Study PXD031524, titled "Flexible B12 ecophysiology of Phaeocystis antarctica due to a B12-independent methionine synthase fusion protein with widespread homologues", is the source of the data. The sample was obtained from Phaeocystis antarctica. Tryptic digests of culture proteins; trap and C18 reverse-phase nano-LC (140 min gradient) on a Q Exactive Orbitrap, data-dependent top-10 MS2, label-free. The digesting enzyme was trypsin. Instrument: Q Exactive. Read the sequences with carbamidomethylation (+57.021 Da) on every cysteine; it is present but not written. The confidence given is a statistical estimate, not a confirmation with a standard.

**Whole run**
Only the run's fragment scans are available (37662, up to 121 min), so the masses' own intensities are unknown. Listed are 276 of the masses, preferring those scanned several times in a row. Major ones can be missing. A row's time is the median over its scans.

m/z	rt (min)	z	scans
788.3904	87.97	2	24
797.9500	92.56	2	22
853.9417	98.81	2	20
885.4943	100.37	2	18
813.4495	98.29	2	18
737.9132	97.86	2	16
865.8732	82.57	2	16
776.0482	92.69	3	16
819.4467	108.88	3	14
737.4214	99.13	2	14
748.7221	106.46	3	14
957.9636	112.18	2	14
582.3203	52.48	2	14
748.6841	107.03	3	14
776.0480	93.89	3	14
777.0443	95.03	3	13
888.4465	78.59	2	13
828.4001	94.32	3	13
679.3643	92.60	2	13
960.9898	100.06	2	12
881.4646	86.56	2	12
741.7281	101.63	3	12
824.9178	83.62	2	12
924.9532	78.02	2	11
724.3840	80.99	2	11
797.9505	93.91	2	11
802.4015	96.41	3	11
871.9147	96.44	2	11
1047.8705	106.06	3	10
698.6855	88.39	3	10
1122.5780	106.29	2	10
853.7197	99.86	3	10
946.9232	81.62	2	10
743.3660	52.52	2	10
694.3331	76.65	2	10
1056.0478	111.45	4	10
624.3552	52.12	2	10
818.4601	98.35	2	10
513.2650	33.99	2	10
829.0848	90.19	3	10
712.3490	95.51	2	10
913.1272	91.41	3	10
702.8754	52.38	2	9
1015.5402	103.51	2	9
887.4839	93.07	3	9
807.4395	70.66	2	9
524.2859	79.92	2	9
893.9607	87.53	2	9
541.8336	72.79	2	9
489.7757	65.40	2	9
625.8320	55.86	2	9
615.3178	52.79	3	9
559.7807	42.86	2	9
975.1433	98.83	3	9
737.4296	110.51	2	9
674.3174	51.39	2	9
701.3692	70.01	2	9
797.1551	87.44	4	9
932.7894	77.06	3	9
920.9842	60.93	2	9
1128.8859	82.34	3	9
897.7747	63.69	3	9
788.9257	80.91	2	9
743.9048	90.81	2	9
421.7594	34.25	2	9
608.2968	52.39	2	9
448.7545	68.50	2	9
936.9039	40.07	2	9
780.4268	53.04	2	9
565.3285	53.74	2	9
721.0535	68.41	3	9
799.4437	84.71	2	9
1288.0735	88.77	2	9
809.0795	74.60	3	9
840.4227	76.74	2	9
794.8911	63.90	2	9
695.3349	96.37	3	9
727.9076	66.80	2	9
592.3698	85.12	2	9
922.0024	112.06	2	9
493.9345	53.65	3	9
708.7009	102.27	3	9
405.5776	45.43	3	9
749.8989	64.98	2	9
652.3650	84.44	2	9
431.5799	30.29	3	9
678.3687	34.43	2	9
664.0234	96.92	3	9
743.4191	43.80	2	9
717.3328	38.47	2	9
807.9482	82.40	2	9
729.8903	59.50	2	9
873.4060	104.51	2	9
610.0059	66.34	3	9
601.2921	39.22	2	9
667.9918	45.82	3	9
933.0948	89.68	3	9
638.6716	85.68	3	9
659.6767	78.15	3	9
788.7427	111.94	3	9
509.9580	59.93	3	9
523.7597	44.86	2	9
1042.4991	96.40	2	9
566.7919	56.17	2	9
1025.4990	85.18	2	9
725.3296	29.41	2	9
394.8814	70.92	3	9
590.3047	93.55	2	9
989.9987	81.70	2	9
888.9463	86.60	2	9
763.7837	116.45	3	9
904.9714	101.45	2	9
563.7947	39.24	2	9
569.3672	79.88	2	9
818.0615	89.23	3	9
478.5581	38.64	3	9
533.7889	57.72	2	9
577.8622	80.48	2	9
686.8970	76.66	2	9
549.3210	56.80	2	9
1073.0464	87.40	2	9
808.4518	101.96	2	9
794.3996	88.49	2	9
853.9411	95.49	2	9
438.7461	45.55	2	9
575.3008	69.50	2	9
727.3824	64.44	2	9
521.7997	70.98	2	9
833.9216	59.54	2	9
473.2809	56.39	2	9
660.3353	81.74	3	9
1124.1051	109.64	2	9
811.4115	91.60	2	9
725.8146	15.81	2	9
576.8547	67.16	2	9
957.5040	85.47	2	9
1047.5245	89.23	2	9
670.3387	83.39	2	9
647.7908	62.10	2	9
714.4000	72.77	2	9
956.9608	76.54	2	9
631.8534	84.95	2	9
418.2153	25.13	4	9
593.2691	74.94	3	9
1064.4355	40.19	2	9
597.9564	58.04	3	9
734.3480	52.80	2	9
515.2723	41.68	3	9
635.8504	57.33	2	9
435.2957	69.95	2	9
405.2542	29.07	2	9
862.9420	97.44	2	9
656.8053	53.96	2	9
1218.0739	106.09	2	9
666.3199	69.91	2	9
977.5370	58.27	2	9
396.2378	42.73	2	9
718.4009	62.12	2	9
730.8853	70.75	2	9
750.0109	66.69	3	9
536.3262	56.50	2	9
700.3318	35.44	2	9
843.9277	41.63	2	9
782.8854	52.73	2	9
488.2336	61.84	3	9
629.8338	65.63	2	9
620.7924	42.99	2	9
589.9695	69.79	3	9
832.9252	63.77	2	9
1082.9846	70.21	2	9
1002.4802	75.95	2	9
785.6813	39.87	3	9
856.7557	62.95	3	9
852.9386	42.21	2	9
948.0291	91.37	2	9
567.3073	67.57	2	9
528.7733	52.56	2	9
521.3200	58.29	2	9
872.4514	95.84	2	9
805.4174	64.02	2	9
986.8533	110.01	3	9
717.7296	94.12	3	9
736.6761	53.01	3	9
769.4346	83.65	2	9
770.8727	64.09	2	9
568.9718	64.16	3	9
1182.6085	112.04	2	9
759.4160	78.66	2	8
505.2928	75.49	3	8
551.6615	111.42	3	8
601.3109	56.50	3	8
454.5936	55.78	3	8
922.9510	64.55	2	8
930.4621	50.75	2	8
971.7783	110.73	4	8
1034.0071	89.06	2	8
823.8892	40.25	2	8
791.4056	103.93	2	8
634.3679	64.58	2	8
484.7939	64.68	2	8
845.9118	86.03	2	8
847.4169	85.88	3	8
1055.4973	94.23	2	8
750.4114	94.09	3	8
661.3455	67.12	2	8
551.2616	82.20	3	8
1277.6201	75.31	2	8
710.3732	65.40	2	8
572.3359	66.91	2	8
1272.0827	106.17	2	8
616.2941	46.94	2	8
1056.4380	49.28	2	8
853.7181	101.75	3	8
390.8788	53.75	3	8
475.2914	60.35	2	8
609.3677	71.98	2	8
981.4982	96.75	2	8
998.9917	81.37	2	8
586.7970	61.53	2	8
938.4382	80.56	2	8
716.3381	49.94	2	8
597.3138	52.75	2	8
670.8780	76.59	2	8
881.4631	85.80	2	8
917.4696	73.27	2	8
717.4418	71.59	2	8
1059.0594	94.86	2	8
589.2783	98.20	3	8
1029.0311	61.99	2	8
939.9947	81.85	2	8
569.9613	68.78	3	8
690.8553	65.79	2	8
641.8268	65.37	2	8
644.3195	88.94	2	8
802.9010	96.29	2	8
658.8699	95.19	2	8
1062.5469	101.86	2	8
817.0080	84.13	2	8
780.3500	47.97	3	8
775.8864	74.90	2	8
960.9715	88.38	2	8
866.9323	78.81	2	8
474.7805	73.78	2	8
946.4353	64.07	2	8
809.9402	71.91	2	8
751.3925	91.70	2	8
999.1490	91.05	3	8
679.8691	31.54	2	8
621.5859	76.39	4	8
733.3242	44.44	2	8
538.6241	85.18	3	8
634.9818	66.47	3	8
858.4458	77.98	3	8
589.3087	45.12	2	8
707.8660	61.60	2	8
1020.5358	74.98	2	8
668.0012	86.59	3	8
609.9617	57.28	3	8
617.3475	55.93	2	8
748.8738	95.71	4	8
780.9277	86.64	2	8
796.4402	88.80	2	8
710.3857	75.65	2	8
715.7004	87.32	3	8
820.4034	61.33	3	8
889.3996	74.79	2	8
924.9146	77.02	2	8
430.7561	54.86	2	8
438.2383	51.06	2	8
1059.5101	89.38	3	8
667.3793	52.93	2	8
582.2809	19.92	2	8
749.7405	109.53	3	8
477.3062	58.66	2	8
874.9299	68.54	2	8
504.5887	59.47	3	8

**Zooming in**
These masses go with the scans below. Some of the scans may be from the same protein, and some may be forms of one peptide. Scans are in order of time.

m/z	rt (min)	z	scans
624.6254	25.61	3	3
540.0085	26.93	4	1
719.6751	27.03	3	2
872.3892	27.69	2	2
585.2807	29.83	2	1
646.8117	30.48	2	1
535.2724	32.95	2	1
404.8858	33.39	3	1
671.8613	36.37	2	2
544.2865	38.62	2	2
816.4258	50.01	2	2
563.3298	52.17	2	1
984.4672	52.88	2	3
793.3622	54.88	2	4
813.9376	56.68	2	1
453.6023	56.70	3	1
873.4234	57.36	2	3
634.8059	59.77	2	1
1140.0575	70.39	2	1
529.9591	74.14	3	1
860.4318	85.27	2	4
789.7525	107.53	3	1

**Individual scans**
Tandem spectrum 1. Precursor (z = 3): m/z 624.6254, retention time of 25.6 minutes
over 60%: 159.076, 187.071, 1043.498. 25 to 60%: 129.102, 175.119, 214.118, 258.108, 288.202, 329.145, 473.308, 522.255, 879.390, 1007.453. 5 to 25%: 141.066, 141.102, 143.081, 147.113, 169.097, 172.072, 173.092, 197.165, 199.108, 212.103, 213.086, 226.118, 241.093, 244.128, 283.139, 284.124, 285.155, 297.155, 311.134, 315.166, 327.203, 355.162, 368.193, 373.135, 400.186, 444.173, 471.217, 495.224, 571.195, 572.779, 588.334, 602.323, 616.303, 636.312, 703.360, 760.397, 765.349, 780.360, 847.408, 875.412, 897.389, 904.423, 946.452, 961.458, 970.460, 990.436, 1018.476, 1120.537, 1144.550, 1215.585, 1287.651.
Suggested sequence: DAADAAAAATPAGDDDPTKK - 99%
Source protein: Uncharacterized protein (PANT1444_LOCUS9811, A0A7S0EKA1)
Peak assignments: 129.102 -> y1-H2O; 141.102 -> internal-PA-CO; 143.081 -> internal-AA; 147.113 -> y1; 159.076 -> a2; 169.097 -> internal-PA; 173.092 -> internal-AT; 187.071 -> b2; 199.108 -> internal-TP; 213.086 -> internal-DP; 214.118 -> internal-AAA; 226.118 -> internal-PAG; 244.128 -> internal-AAT; 258.108 -> b3; 285.155 -> internal-AAAA; 315.166 -> internal-AAAT; 327.203 -> internal-PTK; 329.145 -> internal-AADA; 373.135 -> b4; 444.173 -> b5; 473.308 -> y4; 522.255 -> y10^2+; 572.779 -> y11^2+; 588.334 -> y5; 703.360 -> y6; 875.412 -> y8; 946.452 -> y9; 1043.498 -> y10; 1144.550 -> y11; 1215.585 -> y12

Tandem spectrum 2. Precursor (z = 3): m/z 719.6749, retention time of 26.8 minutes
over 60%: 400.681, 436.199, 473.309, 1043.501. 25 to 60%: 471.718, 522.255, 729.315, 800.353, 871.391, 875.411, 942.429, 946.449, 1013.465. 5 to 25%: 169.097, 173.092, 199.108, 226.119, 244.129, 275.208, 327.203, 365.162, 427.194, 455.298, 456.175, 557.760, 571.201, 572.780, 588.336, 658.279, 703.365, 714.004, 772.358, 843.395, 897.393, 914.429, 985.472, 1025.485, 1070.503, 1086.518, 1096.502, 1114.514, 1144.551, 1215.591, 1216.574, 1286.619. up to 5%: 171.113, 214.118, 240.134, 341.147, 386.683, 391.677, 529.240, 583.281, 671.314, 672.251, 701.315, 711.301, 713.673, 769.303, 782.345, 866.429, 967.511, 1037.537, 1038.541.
Suggested sequence: none found

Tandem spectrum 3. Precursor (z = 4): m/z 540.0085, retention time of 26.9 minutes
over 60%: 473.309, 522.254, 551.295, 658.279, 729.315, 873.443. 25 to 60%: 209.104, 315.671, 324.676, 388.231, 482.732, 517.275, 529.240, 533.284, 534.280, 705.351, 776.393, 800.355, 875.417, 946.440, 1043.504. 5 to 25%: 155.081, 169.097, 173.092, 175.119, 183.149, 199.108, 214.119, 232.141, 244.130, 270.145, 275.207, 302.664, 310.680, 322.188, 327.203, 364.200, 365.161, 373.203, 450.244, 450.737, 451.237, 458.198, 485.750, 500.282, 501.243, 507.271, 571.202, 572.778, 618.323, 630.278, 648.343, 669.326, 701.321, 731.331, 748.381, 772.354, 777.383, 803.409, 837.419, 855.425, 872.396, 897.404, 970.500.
Suggested sequence: no reliable match

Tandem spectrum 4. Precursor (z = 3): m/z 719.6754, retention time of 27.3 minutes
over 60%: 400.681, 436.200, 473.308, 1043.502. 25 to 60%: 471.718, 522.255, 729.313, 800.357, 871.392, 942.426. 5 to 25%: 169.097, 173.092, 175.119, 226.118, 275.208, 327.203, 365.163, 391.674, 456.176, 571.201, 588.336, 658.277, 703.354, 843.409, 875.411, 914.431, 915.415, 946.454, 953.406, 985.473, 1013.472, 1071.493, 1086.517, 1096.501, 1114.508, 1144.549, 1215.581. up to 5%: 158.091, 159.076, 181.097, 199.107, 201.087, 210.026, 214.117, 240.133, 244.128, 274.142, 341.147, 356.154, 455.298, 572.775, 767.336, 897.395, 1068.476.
Suggested sequence: unassigned

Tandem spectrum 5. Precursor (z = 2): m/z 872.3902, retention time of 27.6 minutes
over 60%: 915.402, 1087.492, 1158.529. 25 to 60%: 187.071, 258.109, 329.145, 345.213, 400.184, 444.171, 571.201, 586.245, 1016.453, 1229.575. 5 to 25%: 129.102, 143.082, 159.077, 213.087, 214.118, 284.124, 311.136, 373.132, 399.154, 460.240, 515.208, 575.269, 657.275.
Relative to scan 1, the neutral mass is about 128.09 Da lighter. Shared peaks include scan 1's b2, b3, b4 and b5. Shifted by that mass: scan 1's y4 to 345.213 (y3 here), y5 to 460.240 (y4 here), y6 to 575.269 (y5 here), y10 to 915.402 (y9 here), y11 to 1016.453 (y10 here).
Suggested sequence: DAADAAAAATPAGDDDPTK - 99%
Source protein: Uncharacterized protein (PANT1444_LOCUS9811, A0A7S0EKA1)
Peak assignments: 129.102 -> y1-H2O; 143.082 -> internal-AA; 159.077 -> a2; 187.071 -> b2; 213.087 -> internal-DP; 214.118 -> internal-AAA; 258.109 -> b3; 329.145 -> internal-AADA; 345.213 -> y3; 373.132 -> b4; 444.171 -> b5; 460.240 -> y4; 515.208 -> b6; 571.201 -> internal-PAGDDD; 575.269 -> y5; 586.245 -> b7; 657.275 -> b8; 915.402 -> y9; 1016.453 -> y10; 1087.492 -> y11; 1158.529 -> y12; 1229.575 -> y13

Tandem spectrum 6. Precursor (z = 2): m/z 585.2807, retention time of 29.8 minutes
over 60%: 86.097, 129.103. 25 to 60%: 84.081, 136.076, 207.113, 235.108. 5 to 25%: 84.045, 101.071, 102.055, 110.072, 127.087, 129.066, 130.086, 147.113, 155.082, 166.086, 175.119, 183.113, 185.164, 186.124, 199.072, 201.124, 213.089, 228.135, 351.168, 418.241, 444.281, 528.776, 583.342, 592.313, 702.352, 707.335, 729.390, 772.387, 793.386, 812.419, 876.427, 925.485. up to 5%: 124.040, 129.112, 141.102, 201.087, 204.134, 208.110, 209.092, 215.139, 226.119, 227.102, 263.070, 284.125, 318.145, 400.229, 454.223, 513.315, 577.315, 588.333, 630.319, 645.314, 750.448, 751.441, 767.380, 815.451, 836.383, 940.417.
Suggested sequence: AYVEDLQM[+15.9949]GK - 99%
Source protein: fructose-bisphosphatase (PANT1444_LOCUS8396, A0A7S0HLS7)
Peak assignments: 84.045 -> imm(E-H2O); 84.081 -> imm(K-NH3); 86.097 -> imm(L/I); 101.071 -> imm(Q); 102.055 -> imm(E); 129.103 -> y1-H2O; 130.086 -> y1-NH3; 136.076 -> imm(Y); 147.113 -> y1; 186.124 -> y2-H2O; 204.134 -> y2; 207.113 -> a2; 235.108 -> b2; 351.168 -> y3; 592.313 -> y5; 707.335 -> y6; 772.387 -> y7-CH4SO; 836.383 -> y7

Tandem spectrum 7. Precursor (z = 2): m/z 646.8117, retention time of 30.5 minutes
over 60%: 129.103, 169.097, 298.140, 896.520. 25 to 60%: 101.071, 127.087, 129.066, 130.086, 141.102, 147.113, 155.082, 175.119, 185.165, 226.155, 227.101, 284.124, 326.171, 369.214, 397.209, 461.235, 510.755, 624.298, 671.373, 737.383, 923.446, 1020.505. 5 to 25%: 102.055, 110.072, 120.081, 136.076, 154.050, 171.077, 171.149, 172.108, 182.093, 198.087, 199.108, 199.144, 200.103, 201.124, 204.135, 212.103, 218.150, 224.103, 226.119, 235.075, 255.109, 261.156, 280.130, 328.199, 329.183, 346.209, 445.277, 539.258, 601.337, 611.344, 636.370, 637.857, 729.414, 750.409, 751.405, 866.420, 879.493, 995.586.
Suggested sequence: AGSGPGELYDQAK - 99%
Source protein: ACT domain-containing protein (PANT1444_LOCUS19853, A0A7S0I2V6)
Peak assignments: 101.071 -> a2; 102.055 -> imm(E); 129.066 -> b2; 129.103 -> y1-H2O; 130.086 -> y1-NH3; 136.076 -> imm(Y); 147.113 -> y1; 198.087 -> b3-H2O; 201.124 -> y2-NH3; 212.103 -> internal-GPG; 218.150 -> y2; 255.109 -> b4-H2O; 284.124 -> internal-PGE; 328.199 -> y3-H2O; 329.183 -> y3-NH3; 346.209 -> y3; 461.235 -> y4; 510.755 -> y9^2+; 539.258 -> y10^2+; 624.298 -> y5; 737.383 -> y6; 866.420 -> y7; 923.446 -> y8; 1020.505 -> y9
Probable co-eluting peptide: APEVPKPELANK (2+, m/z 646.87): 169.097 -> b2; 261.156 -> y2; 298.140 -> b3; 397.209 -> b4; 445.277 -> y4; 671.373 -> y6; 896.520 -> y8; 995.586 -> y9

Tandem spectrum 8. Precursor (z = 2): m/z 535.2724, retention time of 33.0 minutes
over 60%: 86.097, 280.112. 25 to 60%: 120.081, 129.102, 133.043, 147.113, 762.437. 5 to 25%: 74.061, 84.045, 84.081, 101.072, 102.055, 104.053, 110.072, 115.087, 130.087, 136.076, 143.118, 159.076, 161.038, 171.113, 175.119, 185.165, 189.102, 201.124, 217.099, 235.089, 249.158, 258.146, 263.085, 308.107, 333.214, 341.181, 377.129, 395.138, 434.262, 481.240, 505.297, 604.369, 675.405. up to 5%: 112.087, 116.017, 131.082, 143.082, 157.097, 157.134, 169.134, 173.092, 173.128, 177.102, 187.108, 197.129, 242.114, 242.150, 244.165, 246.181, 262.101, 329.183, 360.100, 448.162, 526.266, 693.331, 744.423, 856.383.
Suggested sequence: CFSAVATSVK - 99%
Source protein: CHRD domain-containing protein (PANT1444_LOCUS20032, A0A7S0I388)
Peak assignments: 74.061 -> imm(T); 84.081 -> imm(K-NH3); 120.081 -> imm(F); 129.102 -> y1-H2O; 130.087 -> y1-NH3; 131.082 -> internal-SA-CO; 133.043 -> a1; 143.118 -> internal-AV-CO; 147.113 -> y1; 159.076 -> internal-SA; 171.113 -> internal-AV; 173.092 -> internal-AT; 187.108 -> internal-SV; 242.150 -> internal-AVA; 246.181 -> y2; 258.146 -> internal-SAV; 280.112 -> a2; 308.107 -> b2; 329.183 -> internal-SAVA; 333.214 -> y3; 377.129 -> b3-H2O; 395.138 -> b3; 434.262 -> y4; 448.162 -> b4-H2O; 505.297 -> y5; 526.266 -> precursor-H2O^2+; 604.369 -> y6; 675.405 -> y7; 744.423 -> y8-H2O; 762.437 -> y8

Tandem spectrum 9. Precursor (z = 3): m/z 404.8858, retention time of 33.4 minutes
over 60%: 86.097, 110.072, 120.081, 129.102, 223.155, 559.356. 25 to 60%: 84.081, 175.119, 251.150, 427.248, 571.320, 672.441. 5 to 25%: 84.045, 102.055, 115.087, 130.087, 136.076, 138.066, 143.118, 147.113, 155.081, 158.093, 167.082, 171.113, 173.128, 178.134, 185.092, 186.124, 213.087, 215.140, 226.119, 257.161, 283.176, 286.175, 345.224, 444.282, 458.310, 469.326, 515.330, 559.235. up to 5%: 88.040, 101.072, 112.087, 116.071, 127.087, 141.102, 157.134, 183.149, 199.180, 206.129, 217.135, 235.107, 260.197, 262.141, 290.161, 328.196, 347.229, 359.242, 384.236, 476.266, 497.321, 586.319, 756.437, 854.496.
Suggested sequence: FPDPGKPEGIR - 99%
Source protein: ABC transporter domain-containing protein (PANT1444_LOCUS14622, A0A7S0EZM8)
Peak assignments: 84.045 -> imm(E-H2O); 84.081 -> imm(K-NH3); 86.097 -> imm(L/I); 88.040 -> imm(D); 102.055 -> imm(E); 112.087 -> imm(R-NH3); 120.081 -> imm(F); 158.093 -> y1-NH3; 175.119 -> y1; 217.135 -> a2; 283.176 -> internal-PGK; 328.196 -> y3-NH3; 345.224 -> y3; 427.248 -> y8^2+; 571.320 -> y5; 756.437 -> y7

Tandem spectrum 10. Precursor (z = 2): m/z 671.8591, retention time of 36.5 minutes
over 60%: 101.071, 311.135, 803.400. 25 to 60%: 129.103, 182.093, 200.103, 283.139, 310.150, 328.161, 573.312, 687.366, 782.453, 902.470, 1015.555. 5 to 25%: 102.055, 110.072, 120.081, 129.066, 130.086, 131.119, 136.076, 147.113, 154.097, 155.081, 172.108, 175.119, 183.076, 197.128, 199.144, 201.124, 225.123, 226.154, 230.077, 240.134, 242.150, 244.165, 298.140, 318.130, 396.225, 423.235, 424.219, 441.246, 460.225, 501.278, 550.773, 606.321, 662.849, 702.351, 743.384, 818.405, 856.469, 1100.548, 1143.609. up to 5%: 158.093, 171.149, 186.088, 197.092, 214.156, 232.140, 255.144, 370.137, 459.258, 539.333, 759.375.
Suggested sequence: QAQLVTEINNGR - 99%
Source protein: Chloroplast light harvesting protein (PANT1444_LOCUS19398, A0A7S0I1R4)
Peak assignments: 101.071 -> a1; 102.055 -> imm(E); 158.093 -> y1-NH3; 172.108 -> a2; 175.119 -> y1; 182.093 -> b2-H2O; 183.076 -> b2-NH3; 200.103 -> b2; 201.124 -> internal-VT; 214.156 -> internal-QL-CO; 232.140 -> y2; 242.150 -> internal-QL; 310.150 -> b3-H2O; 311.135 -> b3-NH3; 328.161 -> b3; 423.235 -> b4-H2O; 424.219 -> b4-NH3; 441.246 -> b4; 460.225 -> y4; 573.312 -> y5; 662.849 -> precursor-H2O^2+; 702.351 -> y6; 803.400 -> y7; 902.470 -> y8; 1015.555 -> y9; 1143.609 -> y10

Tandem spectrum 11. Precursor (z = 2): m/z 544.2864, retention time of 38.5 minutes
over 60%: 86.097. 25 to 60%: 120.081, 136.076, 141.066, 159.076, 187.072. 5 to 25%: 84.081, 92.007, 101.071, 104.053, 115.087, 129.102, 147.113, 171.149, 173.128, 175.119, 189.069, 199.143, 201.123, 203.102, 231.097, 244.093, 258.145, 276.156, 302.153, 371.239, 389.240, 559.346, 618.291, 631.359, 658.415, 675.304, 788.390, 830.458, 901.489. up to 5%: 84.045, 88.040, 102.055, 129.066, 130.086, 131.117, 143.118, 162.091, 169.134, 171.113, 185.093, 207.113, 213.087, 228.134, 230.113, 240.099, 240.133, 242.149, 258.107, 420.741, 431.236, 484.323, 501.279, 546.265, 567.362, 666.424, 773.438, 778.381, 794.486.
Suggested sequence: ADAGDVGLLEK - 99%
Source protein: Uncharacterized protein (PANT1444_LOCUS9811, A0A7S0EKA1)
Peak assignments: 84.045 -> imm(E-H2O); 84.081 -> imm(K-NH3); 86.097 -> imm(L/I); 88.040 -> imm(D); 101.071 -> internal-AG-CO; 102.055 -> imm(E); 129.066 -> internal-AG; 129.102 -> y1-H2O; 130.086 -> y1-NH3; 143.118 -> internal-GL-CO; 147.113 -> y1; 159.076 -> a2; 171.113 -> internal-GL; 187.072 -> b2; 230.113 -> a3; 240.099 -> b3-H2O; 244.093 -> internal-DAG; 258.107 -> b3; 258.145 -> y2-H2O; 276.156 -> y2; 389.240 -> y3; 559.346 -> y5; 658.415 -> y6; 773.438 -> y7; 830.458 -> y8

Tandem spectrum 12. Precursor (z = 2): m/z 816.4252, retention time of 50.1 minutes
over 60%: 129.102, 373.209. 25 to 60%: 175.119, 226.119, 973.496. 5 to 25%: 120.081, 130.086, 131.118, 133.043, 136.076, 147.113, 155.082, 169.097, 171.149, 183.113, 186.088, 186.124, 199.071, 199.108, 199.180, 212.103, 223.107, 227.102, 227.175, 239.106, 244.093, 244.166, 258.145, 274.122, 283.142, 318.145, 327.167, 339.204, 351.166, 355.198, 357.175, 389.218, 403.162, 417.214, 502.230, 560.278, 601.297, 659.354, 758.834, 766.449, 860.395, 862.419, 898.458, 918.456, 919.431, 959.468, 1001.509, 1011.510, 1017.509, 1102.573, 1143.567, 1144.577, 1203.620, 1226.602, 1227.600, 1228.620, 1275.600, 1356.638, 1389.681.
Suggested sequence: GGKPGYVPAFDAVPEK - 90%
Source protein: Chloroplast light harvesting protein (PANT1444_LOCUS19398, A0A7S0I1R4)
Peak assignments: 120.081 -> imm(F); 129.102 -> y1-H2O; 130.086 -> y1-NH3; 136.076 -> imm(Y); 147.113 -> y1; 226.119 -> b3-NH3; 258.145 -> y2-H2O; 318.145 -> internal-PGY; 355.198 -> y3-H2O; 373.209 -> y3; 417.214 -> internal-PGYV; 502.230 -> internal-PAFDA; 560.278 -> b6; 601.297 -> internal-PAFDAV; 659.354 -> b7; 973.496 -> y9; 1143.567 -> b12-NH3; 1144.577 -> b12-NH3 isotope; 1389.681 -> y13

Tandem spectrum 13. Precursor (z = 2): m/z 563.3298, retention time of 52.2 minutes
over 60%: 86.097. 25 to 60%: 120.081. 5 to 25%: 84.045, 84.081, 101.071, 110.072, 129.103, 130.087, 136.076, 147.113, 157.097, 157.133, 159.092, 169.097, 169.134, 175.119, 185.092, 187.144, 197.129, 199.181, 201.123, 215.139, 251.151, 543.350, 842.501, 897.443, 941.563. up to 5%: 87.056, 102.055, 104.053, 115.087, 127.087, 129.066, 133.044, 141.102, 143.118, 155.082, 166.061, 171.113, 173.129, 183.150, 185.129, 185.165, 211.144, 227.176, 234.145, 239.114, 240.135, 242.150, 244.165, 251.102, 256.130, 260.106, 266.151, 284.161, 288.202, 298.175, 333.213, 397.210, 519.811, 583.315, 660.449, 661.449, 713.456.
Suggested sequence: SPVEGIPISVK - 99%
Source protein: Amidase domain-containing protein (PANT1444_LOCUS21592, A0A7S0I607)
Peak assignments: 84.045 -> imm(E-H2O); 84.081 -> imm(K-NH3); 86.097 -> imm(L/I); 102.055 -> imm(E); 129.103 -> y1-H2O; 130.087 -> y1-NH3; 147.113 -> y1; 157.097 -> a2; 185.092 -> b2; 266.151 -> b3-H2O; 284.161 -> b3; 298.175 -> internal-PIS; 333.213 -> y3; 397.210 -> internal-EGIP; 519.811 -> y10^2+; 543.350 -> y5; 583.315 -> b6; 713.456 -> y7; 842.501 -> y8; 941.563 -> y9

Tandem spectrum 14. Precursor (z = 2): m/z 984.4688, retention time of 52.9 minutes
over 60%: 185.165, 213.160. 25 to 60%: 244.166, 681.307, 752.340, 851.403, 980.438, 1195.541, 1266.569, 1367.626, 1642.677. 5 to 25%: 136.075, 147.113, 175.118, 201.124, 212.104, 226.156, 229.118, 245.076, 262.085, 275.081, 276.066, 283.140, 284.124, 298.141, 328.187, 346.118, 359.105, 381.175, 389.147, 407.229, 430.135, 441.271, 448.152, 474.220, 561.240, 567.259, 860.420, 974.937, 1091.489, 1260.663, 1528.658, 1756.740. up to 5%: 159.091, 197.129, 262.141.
Suggested sequence: IVIDCTASQEVANCYPK - 99%
Source protein: ACT domain-containing protein (PANT1444_LOCUS19853, A0A7S0I2V6)
Peak assignments: 136.075 -> imm(Y); 147.113 -> y1; 185.165 -> a2; 201.124 -> internal-ID-CO; 213.160 -> b2; 226.156 -> y2-H2O; 229.118 -> internal-ID; 244.166 -> y2; 262.085 -> internal-CT; 275.081 -> internal-NC; 276.066 -> internal-DC; 328.187 -> internal-VID; 346.118 -> internal-ANC; 389.147 -> internal-IDC; 407.229 -> y3; 441.271 -> b4; 448.152 -> internal-DCTA; 567.259 -> y4; 681.307 -> y5; 752.340 -> y6; 851.403 -> y7; 860.420 -> b8; 1091.489 -> y9-NH3; 1195.541 -> y10; 1266.569 -> y11; 1367.626 -> y12; 1642.677 -> y14

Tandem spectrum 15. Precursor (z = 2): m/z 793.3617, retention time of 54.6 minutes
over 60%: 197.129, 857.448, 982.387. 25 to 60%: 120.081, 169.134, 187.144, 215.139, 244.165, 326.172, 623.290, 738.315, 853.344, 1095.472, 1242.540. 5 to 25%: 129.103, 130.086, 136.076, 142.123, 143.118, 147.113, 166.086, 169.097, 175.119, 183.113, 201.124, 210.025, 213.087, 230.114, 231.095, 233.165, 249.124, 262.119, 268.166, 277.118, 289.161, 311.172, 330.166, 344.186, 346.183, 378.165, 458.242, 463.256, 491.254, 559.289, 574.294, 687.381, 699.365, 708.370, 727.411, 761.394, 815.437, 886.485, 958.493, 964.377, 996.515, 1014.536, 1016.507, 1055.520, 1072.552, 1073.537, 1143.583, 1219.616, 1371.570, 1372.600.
Suggested sequence: LTEFLEDDYNGNR - 99%
Source protein: ACT domain-containing protein (PANT1444_LOCUS19853, A0A7S0I2V6)
Peak assignments: 120.081 -> imm(F); 136.076 -> imm(Y); 175.119 -> y1; 187.144 -> a2; 197.129 -> b2-H2O; 215.139 -> b2; 249.124 -> internal-EF-CO; 277.118 -> internal-EF; 289.161 -> y2; 326.172 -> b3-H2O; 344.186 -> b3; 346.183 -> y3; 378.165 -> internal-TEF; 463.256 -> a4; 491.254 -> b4; 623.290 -> y5; 738.315 -> y6; 853.344 -> y7; 964.377 -> y8-H2O; 982.387 -> y8; 1095.472 -> y9; 1242.540 -> y10; 1371.570 -> y11
Probable co-eluting peptide: GIPVFNTPGANANSVK (2+, m/z 793.42): 147.113 -> y1; 268.166 -> b3; 857.448 -> y9; 958.493 -> y10; 1219.616 -> y12

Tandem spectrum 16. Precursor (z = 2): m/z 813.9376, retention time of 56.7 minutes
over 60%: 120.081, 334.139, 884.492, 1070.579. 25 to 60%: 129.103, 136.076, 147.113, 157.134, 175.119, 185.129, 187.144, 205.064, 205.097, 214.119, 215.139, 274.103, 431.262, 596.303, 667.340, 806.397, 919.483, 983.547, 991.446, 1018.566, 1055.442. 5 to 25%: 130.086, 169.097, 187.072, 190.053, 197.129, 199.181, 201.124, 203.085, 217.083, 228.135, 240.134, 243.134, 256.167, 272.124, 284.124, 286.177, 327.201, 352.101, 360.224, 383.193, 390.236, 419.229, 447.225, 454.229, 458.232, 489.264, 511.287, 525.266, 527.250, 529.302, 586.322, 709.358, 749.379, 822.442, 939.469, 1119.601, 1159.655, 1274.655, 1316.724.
Suggested sequence: ALTDGVSVAPDAVAAAAK - 99%
Source protein: PPM-type phosphatase domain-containing protein (PANT1444_LOCUS3660, A0A7S0E7Z3)
Peak assignments: 129.103 -> y1-H2O; 130.086 -> y1-NH3; 147.113 -> y1; 157.134 -> a2; 185.129 -> b2; 201.124 -> y2-NH3; 214.119 -> internal-AAA; 272.124 -> internal-DGV; 274.103 -> internal-TDG; 284.124 -> internal-APD; 286.177 -> b3; 360.224 -> y4; 383.193 -> b4-H2O; 431.262 -> y5; 454.229 -> internal-PDAVA; 458.232 -> b5; 525.266 -> internal-PDAVAA; 884.492 -> y10; 983.547 -> y11; 1070.579 -> y12

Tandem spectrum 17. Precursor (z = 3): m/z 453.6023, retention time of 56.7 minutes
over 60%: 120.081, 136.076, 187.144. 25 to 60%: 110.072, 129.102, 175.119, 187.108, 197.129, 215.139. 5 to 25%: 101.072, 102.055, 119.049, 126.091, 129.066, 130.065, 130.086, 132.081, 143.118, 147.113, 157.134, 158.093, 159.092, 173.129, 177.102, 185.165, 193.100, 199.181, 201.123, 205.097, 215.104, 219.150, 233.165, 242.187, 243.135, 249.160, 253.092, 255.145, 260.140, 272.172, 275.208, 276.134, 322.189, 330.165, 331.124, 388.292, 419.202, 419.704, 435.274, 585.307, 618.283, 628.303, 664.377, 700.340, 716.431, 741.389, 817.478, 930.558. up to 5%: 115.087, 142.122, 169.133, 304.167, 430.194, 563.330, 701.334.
Suggested sequence: TLDVITNDVLKK - 99%
Source protein: fructose-bisphosphatase (PANT1444_LOCUS8396, A0A7S0HLS7)
Peak assignments: 129.102 -> y1-H2O; 130.086 -> y1-NH3; 147.113 -> y1; 187.144 -> a2; 197.129 -> b2-H2O; 215.139 -> b2; 275.208 -> y2; 330.165 -> b3; 331.124 -> internal-TND; 388.292 -> y3; 430.194 -> internal-TNDV; 716.431 -> y6; 817.478 -> y7; 930.558 -> y8

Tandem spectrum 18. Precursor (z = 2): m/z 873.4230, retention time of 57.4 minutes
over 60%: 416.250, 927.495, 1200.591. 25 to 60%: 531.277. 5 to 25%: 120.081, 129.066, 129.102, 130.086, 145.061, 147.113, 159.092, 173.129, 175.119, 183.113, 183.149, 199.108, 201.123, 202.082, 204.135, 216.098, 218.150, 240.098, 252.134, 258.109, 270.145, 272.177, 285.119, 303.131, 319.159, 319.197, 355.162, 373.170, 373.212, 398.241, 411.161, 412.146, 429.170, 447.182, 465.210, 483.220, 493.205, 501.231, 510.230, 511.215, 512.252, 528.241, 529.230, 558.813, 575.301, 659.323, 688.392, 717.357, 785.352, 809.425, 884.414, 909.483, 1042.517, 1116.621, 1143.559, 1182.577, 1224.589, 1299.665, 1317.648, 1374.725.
Suggested sequence: GSSNTVGTDPLWDPTAK - 99%
Source protein: ACT domain-containing protein (PANT1444_LOCUS19853, A0A7S0I2V6)
Peak assignments: 129.102 -> y1-H2O; 130.086 -> y1-NH3; 145.061 -> b2; 147.113 -> y1; 159.092 -> imm(W); 199.108 -> internal-PT; 201.123 -> y2-NH3; 202.082 -> internal-SN; 216.098 -> internal-NT; 218.150 -> y2; 252.134 -> internal-PTA-H2O; 270.145 -> internal-PTA; 285.119 -> internal-SNT-H2O; 303.131 -> internal-SNT; 319.197 -> y3; 373.170 -> internal-VGTD; 398.241 -> y4-H2O; 416.250 -> y4; 429.170 -> b5-H2O; 447.182 -> b5; 512.252 -> internal-DPLW; 528.241 -> b6-H2O; 529.230 -> b6-NH3; 531.277 -> y5; 717.357 -> y6; 909.483 -> y8-H2O; 927.495 -> y8; 1042.517 -> y9; 1143.559 -> y10; 1182.577 -> y11-H2O; 1200.591 -> y11; 1299.665 -> y12

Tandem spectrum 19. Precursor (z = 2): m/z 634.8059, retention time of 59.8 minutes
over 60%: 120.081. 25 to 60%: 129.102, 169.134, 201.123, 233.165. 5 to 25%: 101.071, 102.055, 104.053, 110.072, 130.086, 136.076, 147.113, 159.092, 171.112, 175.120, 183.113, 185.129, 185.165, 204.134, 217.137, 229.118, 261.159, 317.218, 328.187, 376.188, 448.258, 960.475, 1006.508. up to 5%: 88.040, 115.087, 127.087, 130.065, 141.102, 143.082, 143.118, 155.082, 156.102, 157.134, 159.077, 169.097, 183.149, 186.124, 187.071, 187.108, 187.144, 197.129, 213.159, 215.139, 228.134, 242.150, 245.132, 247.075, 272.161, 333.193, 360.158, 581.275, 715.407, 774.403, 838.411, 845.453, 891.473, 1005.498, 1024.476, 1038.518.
Suggested sequence: LMDASGITM[+15.9949]WK - 99%
Source protein: ACT domain-containing protein (PANT1444_LOCUS19853, A0A7S0I2V6)
Peak assignments: 88.040 -> imm(D); 104.053 -> imm(M); 129.102 -> y1-H2O; 130.086 -> y1-NH3; 147.113 -> y1; 159.092 -> imm(W); 217.137 -> a2; 245.132 -> b2; 333.193 -> y2; 360.158 -> b3; 581.275 -> y4; 838.411 -> y7; 845.453 -> y8-CH4SO; 960.475 -> y9-CH4SO; 1024.476 -> y9

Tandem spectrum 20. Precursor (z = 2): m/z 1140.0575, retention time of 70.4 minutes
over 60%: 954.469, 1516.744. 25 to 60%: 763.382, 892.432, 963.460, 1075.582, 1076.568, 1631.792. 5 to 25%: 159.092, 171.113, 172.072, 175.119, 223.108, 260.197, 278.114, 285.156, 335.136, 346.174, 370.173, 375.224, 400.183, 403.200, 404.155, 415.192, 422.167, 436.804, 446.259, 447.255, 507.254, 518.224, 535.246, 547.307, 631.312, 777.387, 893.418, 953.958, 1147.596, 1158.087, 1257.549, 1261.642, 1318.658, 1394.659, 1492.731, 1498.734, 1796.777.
Suggested sequence: LSYNGIDPTGNALAESETADLK - 99%
Source protein: ACT domain-containing protein (PANT1444_LOCUS19853, A0A7S0I2V6)
Peak assignments: 171.113 -> internal-GI; 172.072 -> internal-NG; 260.197 -> y2; 278.114 -> internal-YN; 285.156 -> internal-NGI; 335.136 -> internal-YNG; 346.174 -> b3-H2O; 370.173 -> internal-PTGN; 375.224 -> y3; 400.183 -> internal-NGID; 422.167 -> internal-SYNG; 446.259 -> y4; 507.254 -> a5; 518.224 -> b5-NH3; 535.246 -> b5; 547.307 -> y5; 631.312 -> y12^2+; 763.382 -> y7; 892.432 -> y8; 963.460 -> y9; 1076.568 -> y10; 1147.596 -> y11; 1261.642 -> y12; 1318.658 -> y13; 1498.734 -> b15-H2O; 1516.744 -> b15; 1631.792 -> y16

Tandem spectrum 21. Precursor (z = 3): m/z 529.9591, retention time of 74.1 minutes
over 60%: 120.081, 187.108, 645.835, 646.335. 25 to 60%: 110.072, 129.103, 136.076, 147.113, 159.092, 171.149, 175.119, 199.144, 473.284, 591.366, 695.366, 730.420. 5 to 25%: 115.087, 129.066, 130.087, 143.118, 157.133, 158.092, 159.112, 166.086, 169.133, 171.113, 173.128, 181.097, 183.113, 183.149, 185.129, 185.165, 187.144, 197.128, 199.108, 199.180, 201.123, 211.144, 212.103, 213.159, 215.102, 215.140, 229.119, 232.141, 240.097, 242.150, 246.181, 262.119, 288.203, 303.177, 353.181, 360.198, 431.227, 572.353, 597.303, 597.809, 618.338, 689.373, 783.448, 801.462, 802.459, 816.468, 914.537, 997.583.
Suggested sequence: DVFNPTLAGTVIQGR - 90%
Source protein: ACT domain-containing protein (PANT1444_LOCUS19853, A0A7S0I2V6)
Peak assignments: 120.081 -> imm(F); 158.092 -> y1-NH3; 175.119 -> y1; 187.108 -> a2; 215.102 -> b2; 232.141 -> y2; 242.150 -> internal-LAG; 360.198 -> y3; 473.284 -> y4; 572.353 -> y5; 730.420 -> y7; 783.448 -> y8-H2O; 801.462 -> y8; 914.537 -> y9; 997.583 -> y10-H2O

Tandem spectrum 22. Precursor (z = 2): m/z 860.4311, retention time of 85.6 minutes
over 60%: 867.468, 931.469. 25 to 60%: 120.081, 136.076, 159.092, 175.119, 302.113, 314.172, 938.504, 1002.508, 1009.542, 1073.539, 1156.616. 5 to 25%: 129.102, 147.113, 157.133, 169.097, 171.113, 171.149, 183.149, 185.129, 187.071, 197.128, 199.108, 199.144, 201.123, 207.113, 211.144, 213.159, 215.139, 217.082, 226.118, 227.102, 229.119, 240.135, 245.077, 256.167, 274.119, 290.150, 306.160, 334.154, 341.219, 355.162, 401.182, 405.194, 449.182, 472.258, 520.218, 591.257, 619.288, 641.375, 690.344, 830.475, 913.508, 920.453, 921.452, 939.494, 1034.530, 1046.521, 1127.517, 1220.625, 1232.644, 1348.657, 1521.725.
Suggested sequence: VVDWFAAPEQAALM[+15.9949]R - 99%
Source protein: ACT domain-containing protein (PANT1444_LOCUS19853, A0A7S0I2V6)
Peak assignments: 120.081 -> imm(F); 159.092 -> imm(W); 171.149 -> a2; 175.119 -> y1; 199.144 -> b2; 240.135 -> internal-AAP; 256.167 -> internal-AAL; 290.150 -> internal-FAA; 314.172 -> b3; 355.162 -> internal-PEQ; 401.182 -> internal-VDW; 405.194 -> internal-WFA; 449.182 -> internal-DWF; 520.218 -> internal-DWFA; 641.375 -> y6-CH4SO; 867.468 -> y8-CH4SO; 931.469 -> y8; 938.504 -> y9-CH4SO; 1002.508 -> y9; 1009.542 -> y10-CH4SO; 1073.539 -> y10; 1156.616 -> y11-CH4SO; 1220.625 -> y11; 1521.725 -> y13

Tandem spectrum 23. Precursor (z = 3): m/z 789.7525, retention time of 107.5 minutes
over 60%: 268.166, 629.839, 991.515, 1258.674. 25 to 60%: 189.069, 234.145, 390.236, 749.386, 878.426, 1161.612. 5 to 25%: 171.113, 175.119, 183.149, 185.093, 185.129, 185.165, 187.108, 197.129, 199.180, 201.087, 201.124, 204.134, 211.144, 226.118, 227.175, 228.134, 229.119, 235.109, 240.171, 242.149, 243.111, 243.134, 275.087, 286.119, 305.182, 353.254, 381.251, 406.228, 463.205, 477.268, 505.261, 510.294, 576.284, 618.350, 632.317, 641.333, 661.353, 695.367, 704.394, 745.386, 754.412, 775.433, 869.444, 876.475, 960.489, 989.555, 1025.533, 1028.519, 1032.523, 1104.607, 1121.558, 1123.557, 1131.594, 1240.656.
Suggested sequence: LLYEAAPMAYLVEQAGGLATTGK - 99%
Source protein: fructose-bisphosphatase (PANT1444_LOCUS8396, A0A7S0HLS7)
Peak assignments: 187.108 -> y2-NH3; 199.180 -> a2; 204.134 -> y2; 227.175 -> b2; 305.182 -> y3; 390.236 -> b3; 406.228 -> y4; 477.268 -> y5; 661.353 -> b6; 695.367 -> y14-H2O^2+; 704.394 -> y8; 775.433 -> y9; 960.489 -> b9; 1032.523 -> y11; 1123.557 -> b10; 1131.594 -> y12

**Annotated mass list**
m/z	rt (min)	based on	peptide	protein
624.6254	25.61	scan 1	DAADAAAAATPAGDDDPTKK	Uncharacterized protein (A0A7S0EKA1)
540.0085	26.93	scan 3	not assigned	-
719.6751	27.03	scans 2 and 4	not assigned	-
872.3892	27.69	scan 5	DAADAAAAATPAGDDDPTK	Uncharacterized protein (A0A7S0EKA1)
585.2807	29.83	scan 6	AYVEDLQM[+15.9949]GK	fructose-bisphosphatase (A0A7S0HLS7)
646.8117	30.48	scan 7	AGSGPGELYDQAK	ACT domain-containing protein (A0A7S0I2V6)
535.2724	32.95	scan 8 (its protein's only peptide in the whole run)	CFSAVATSVK	CHRD domain-containing protein (A0A7S0I388) (rests on one peptide)
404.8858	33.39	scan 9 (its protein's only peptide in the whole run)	FPDPGKPEGIR	ABC transporter domain-containing protein (A0A7S0EZM8) (rests on one peptide)
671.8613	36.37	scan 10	QAQLVTEINNGR	Chloroplast light harvesting protein (A0A7S0I1R4)
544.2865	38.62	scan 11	ADAGDVGLLEK	Uncharacterized protein (A0A7S0EKA1)
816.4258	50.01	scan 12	GGKPGYVPAFDAVPEK	Chloroplast light harvesting protein (A0A7S0I1R4)
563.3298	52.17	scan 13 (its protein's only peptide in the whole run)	SPVEGIPISVK	Amidase domain-containing protein (A0A7S0I607) (rests on one peptide)
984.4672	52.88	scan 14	IVIDCTASQEVANCYPK	ACT domain-containing protein (A0A7S0I2V6)
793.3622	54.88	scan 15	LTEFLEDDYNGNR	ACT domain-containing protein (A0A7S0I2V6)
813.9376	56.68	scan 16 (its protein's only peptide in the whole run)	ALTDGVSVAPDAVAAAAK	PPM-type phosphatase domain-containing protein (A0A7S0E7Z3) (rests on one peptide)
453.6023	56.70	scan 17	TLDVITNDVLKK	fructose-bisphosphatase (A0A7S0HLS7)
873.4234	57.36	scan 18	GSSNTVGTDPLWDPTAK	ACT domain-containing protein (A0A7S0I2V6)
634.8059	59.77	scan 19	LMDASGITM[+15.9949]WK	ACT domain-containing protein (A0A7S0I2V6)
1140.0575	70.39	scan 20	LSYNGIDPTGNALAESETADLK	ACT domain-containing protein (A0A7S0I2V6)
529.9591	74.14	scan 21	DVFNPTLAGTVIQGR	ACT domain-containing protein (A0A7S0I2V6)
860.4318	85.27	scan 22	VVDWFAAPEQAALM[+15.9949]R	ACT domain-containing protein (A0A7S0I2V6)
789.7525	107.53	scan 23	LLYEAAPMAYLVEQAGGLATTGK	fructose-bisphosphatase (A0A7S0HLS7)

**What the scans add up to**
- Scans 1, 5 and 11: 3 peptides of Uncharacterized protein (PANT1444_LOCUS9811, A0A7S0EKA1). These scans cover residues 43-53 and 62-81 of its 126 residues.
- Scans 6, 17 and 23: 3 peptides of fructose-bisphosphatase (PANT1444_LOCUS8396, A0A7S0HLS7). These scans cover residues 126-137, 318-327 and 371-393 of its 496 residues.
- Scans 7, 14, 15, 18, 19, 20, 21 and 22: 8 peptides of ACT domain-containing protein (PANT1444_LOCUS19853, A0A7S0I2V6). These scans cover residues 195-211, 213-227, 270-280, 337-351, 592-613, 615-644 and 659-671 of its 914 residues.
- Scans 10 and 12: 2 peptides of Chloroplast light harvesting protein (PANT1444_LOCUS19398, A0A7S0I1R4). These scans cover residues 151-166 and 191-202 of its 209 residues.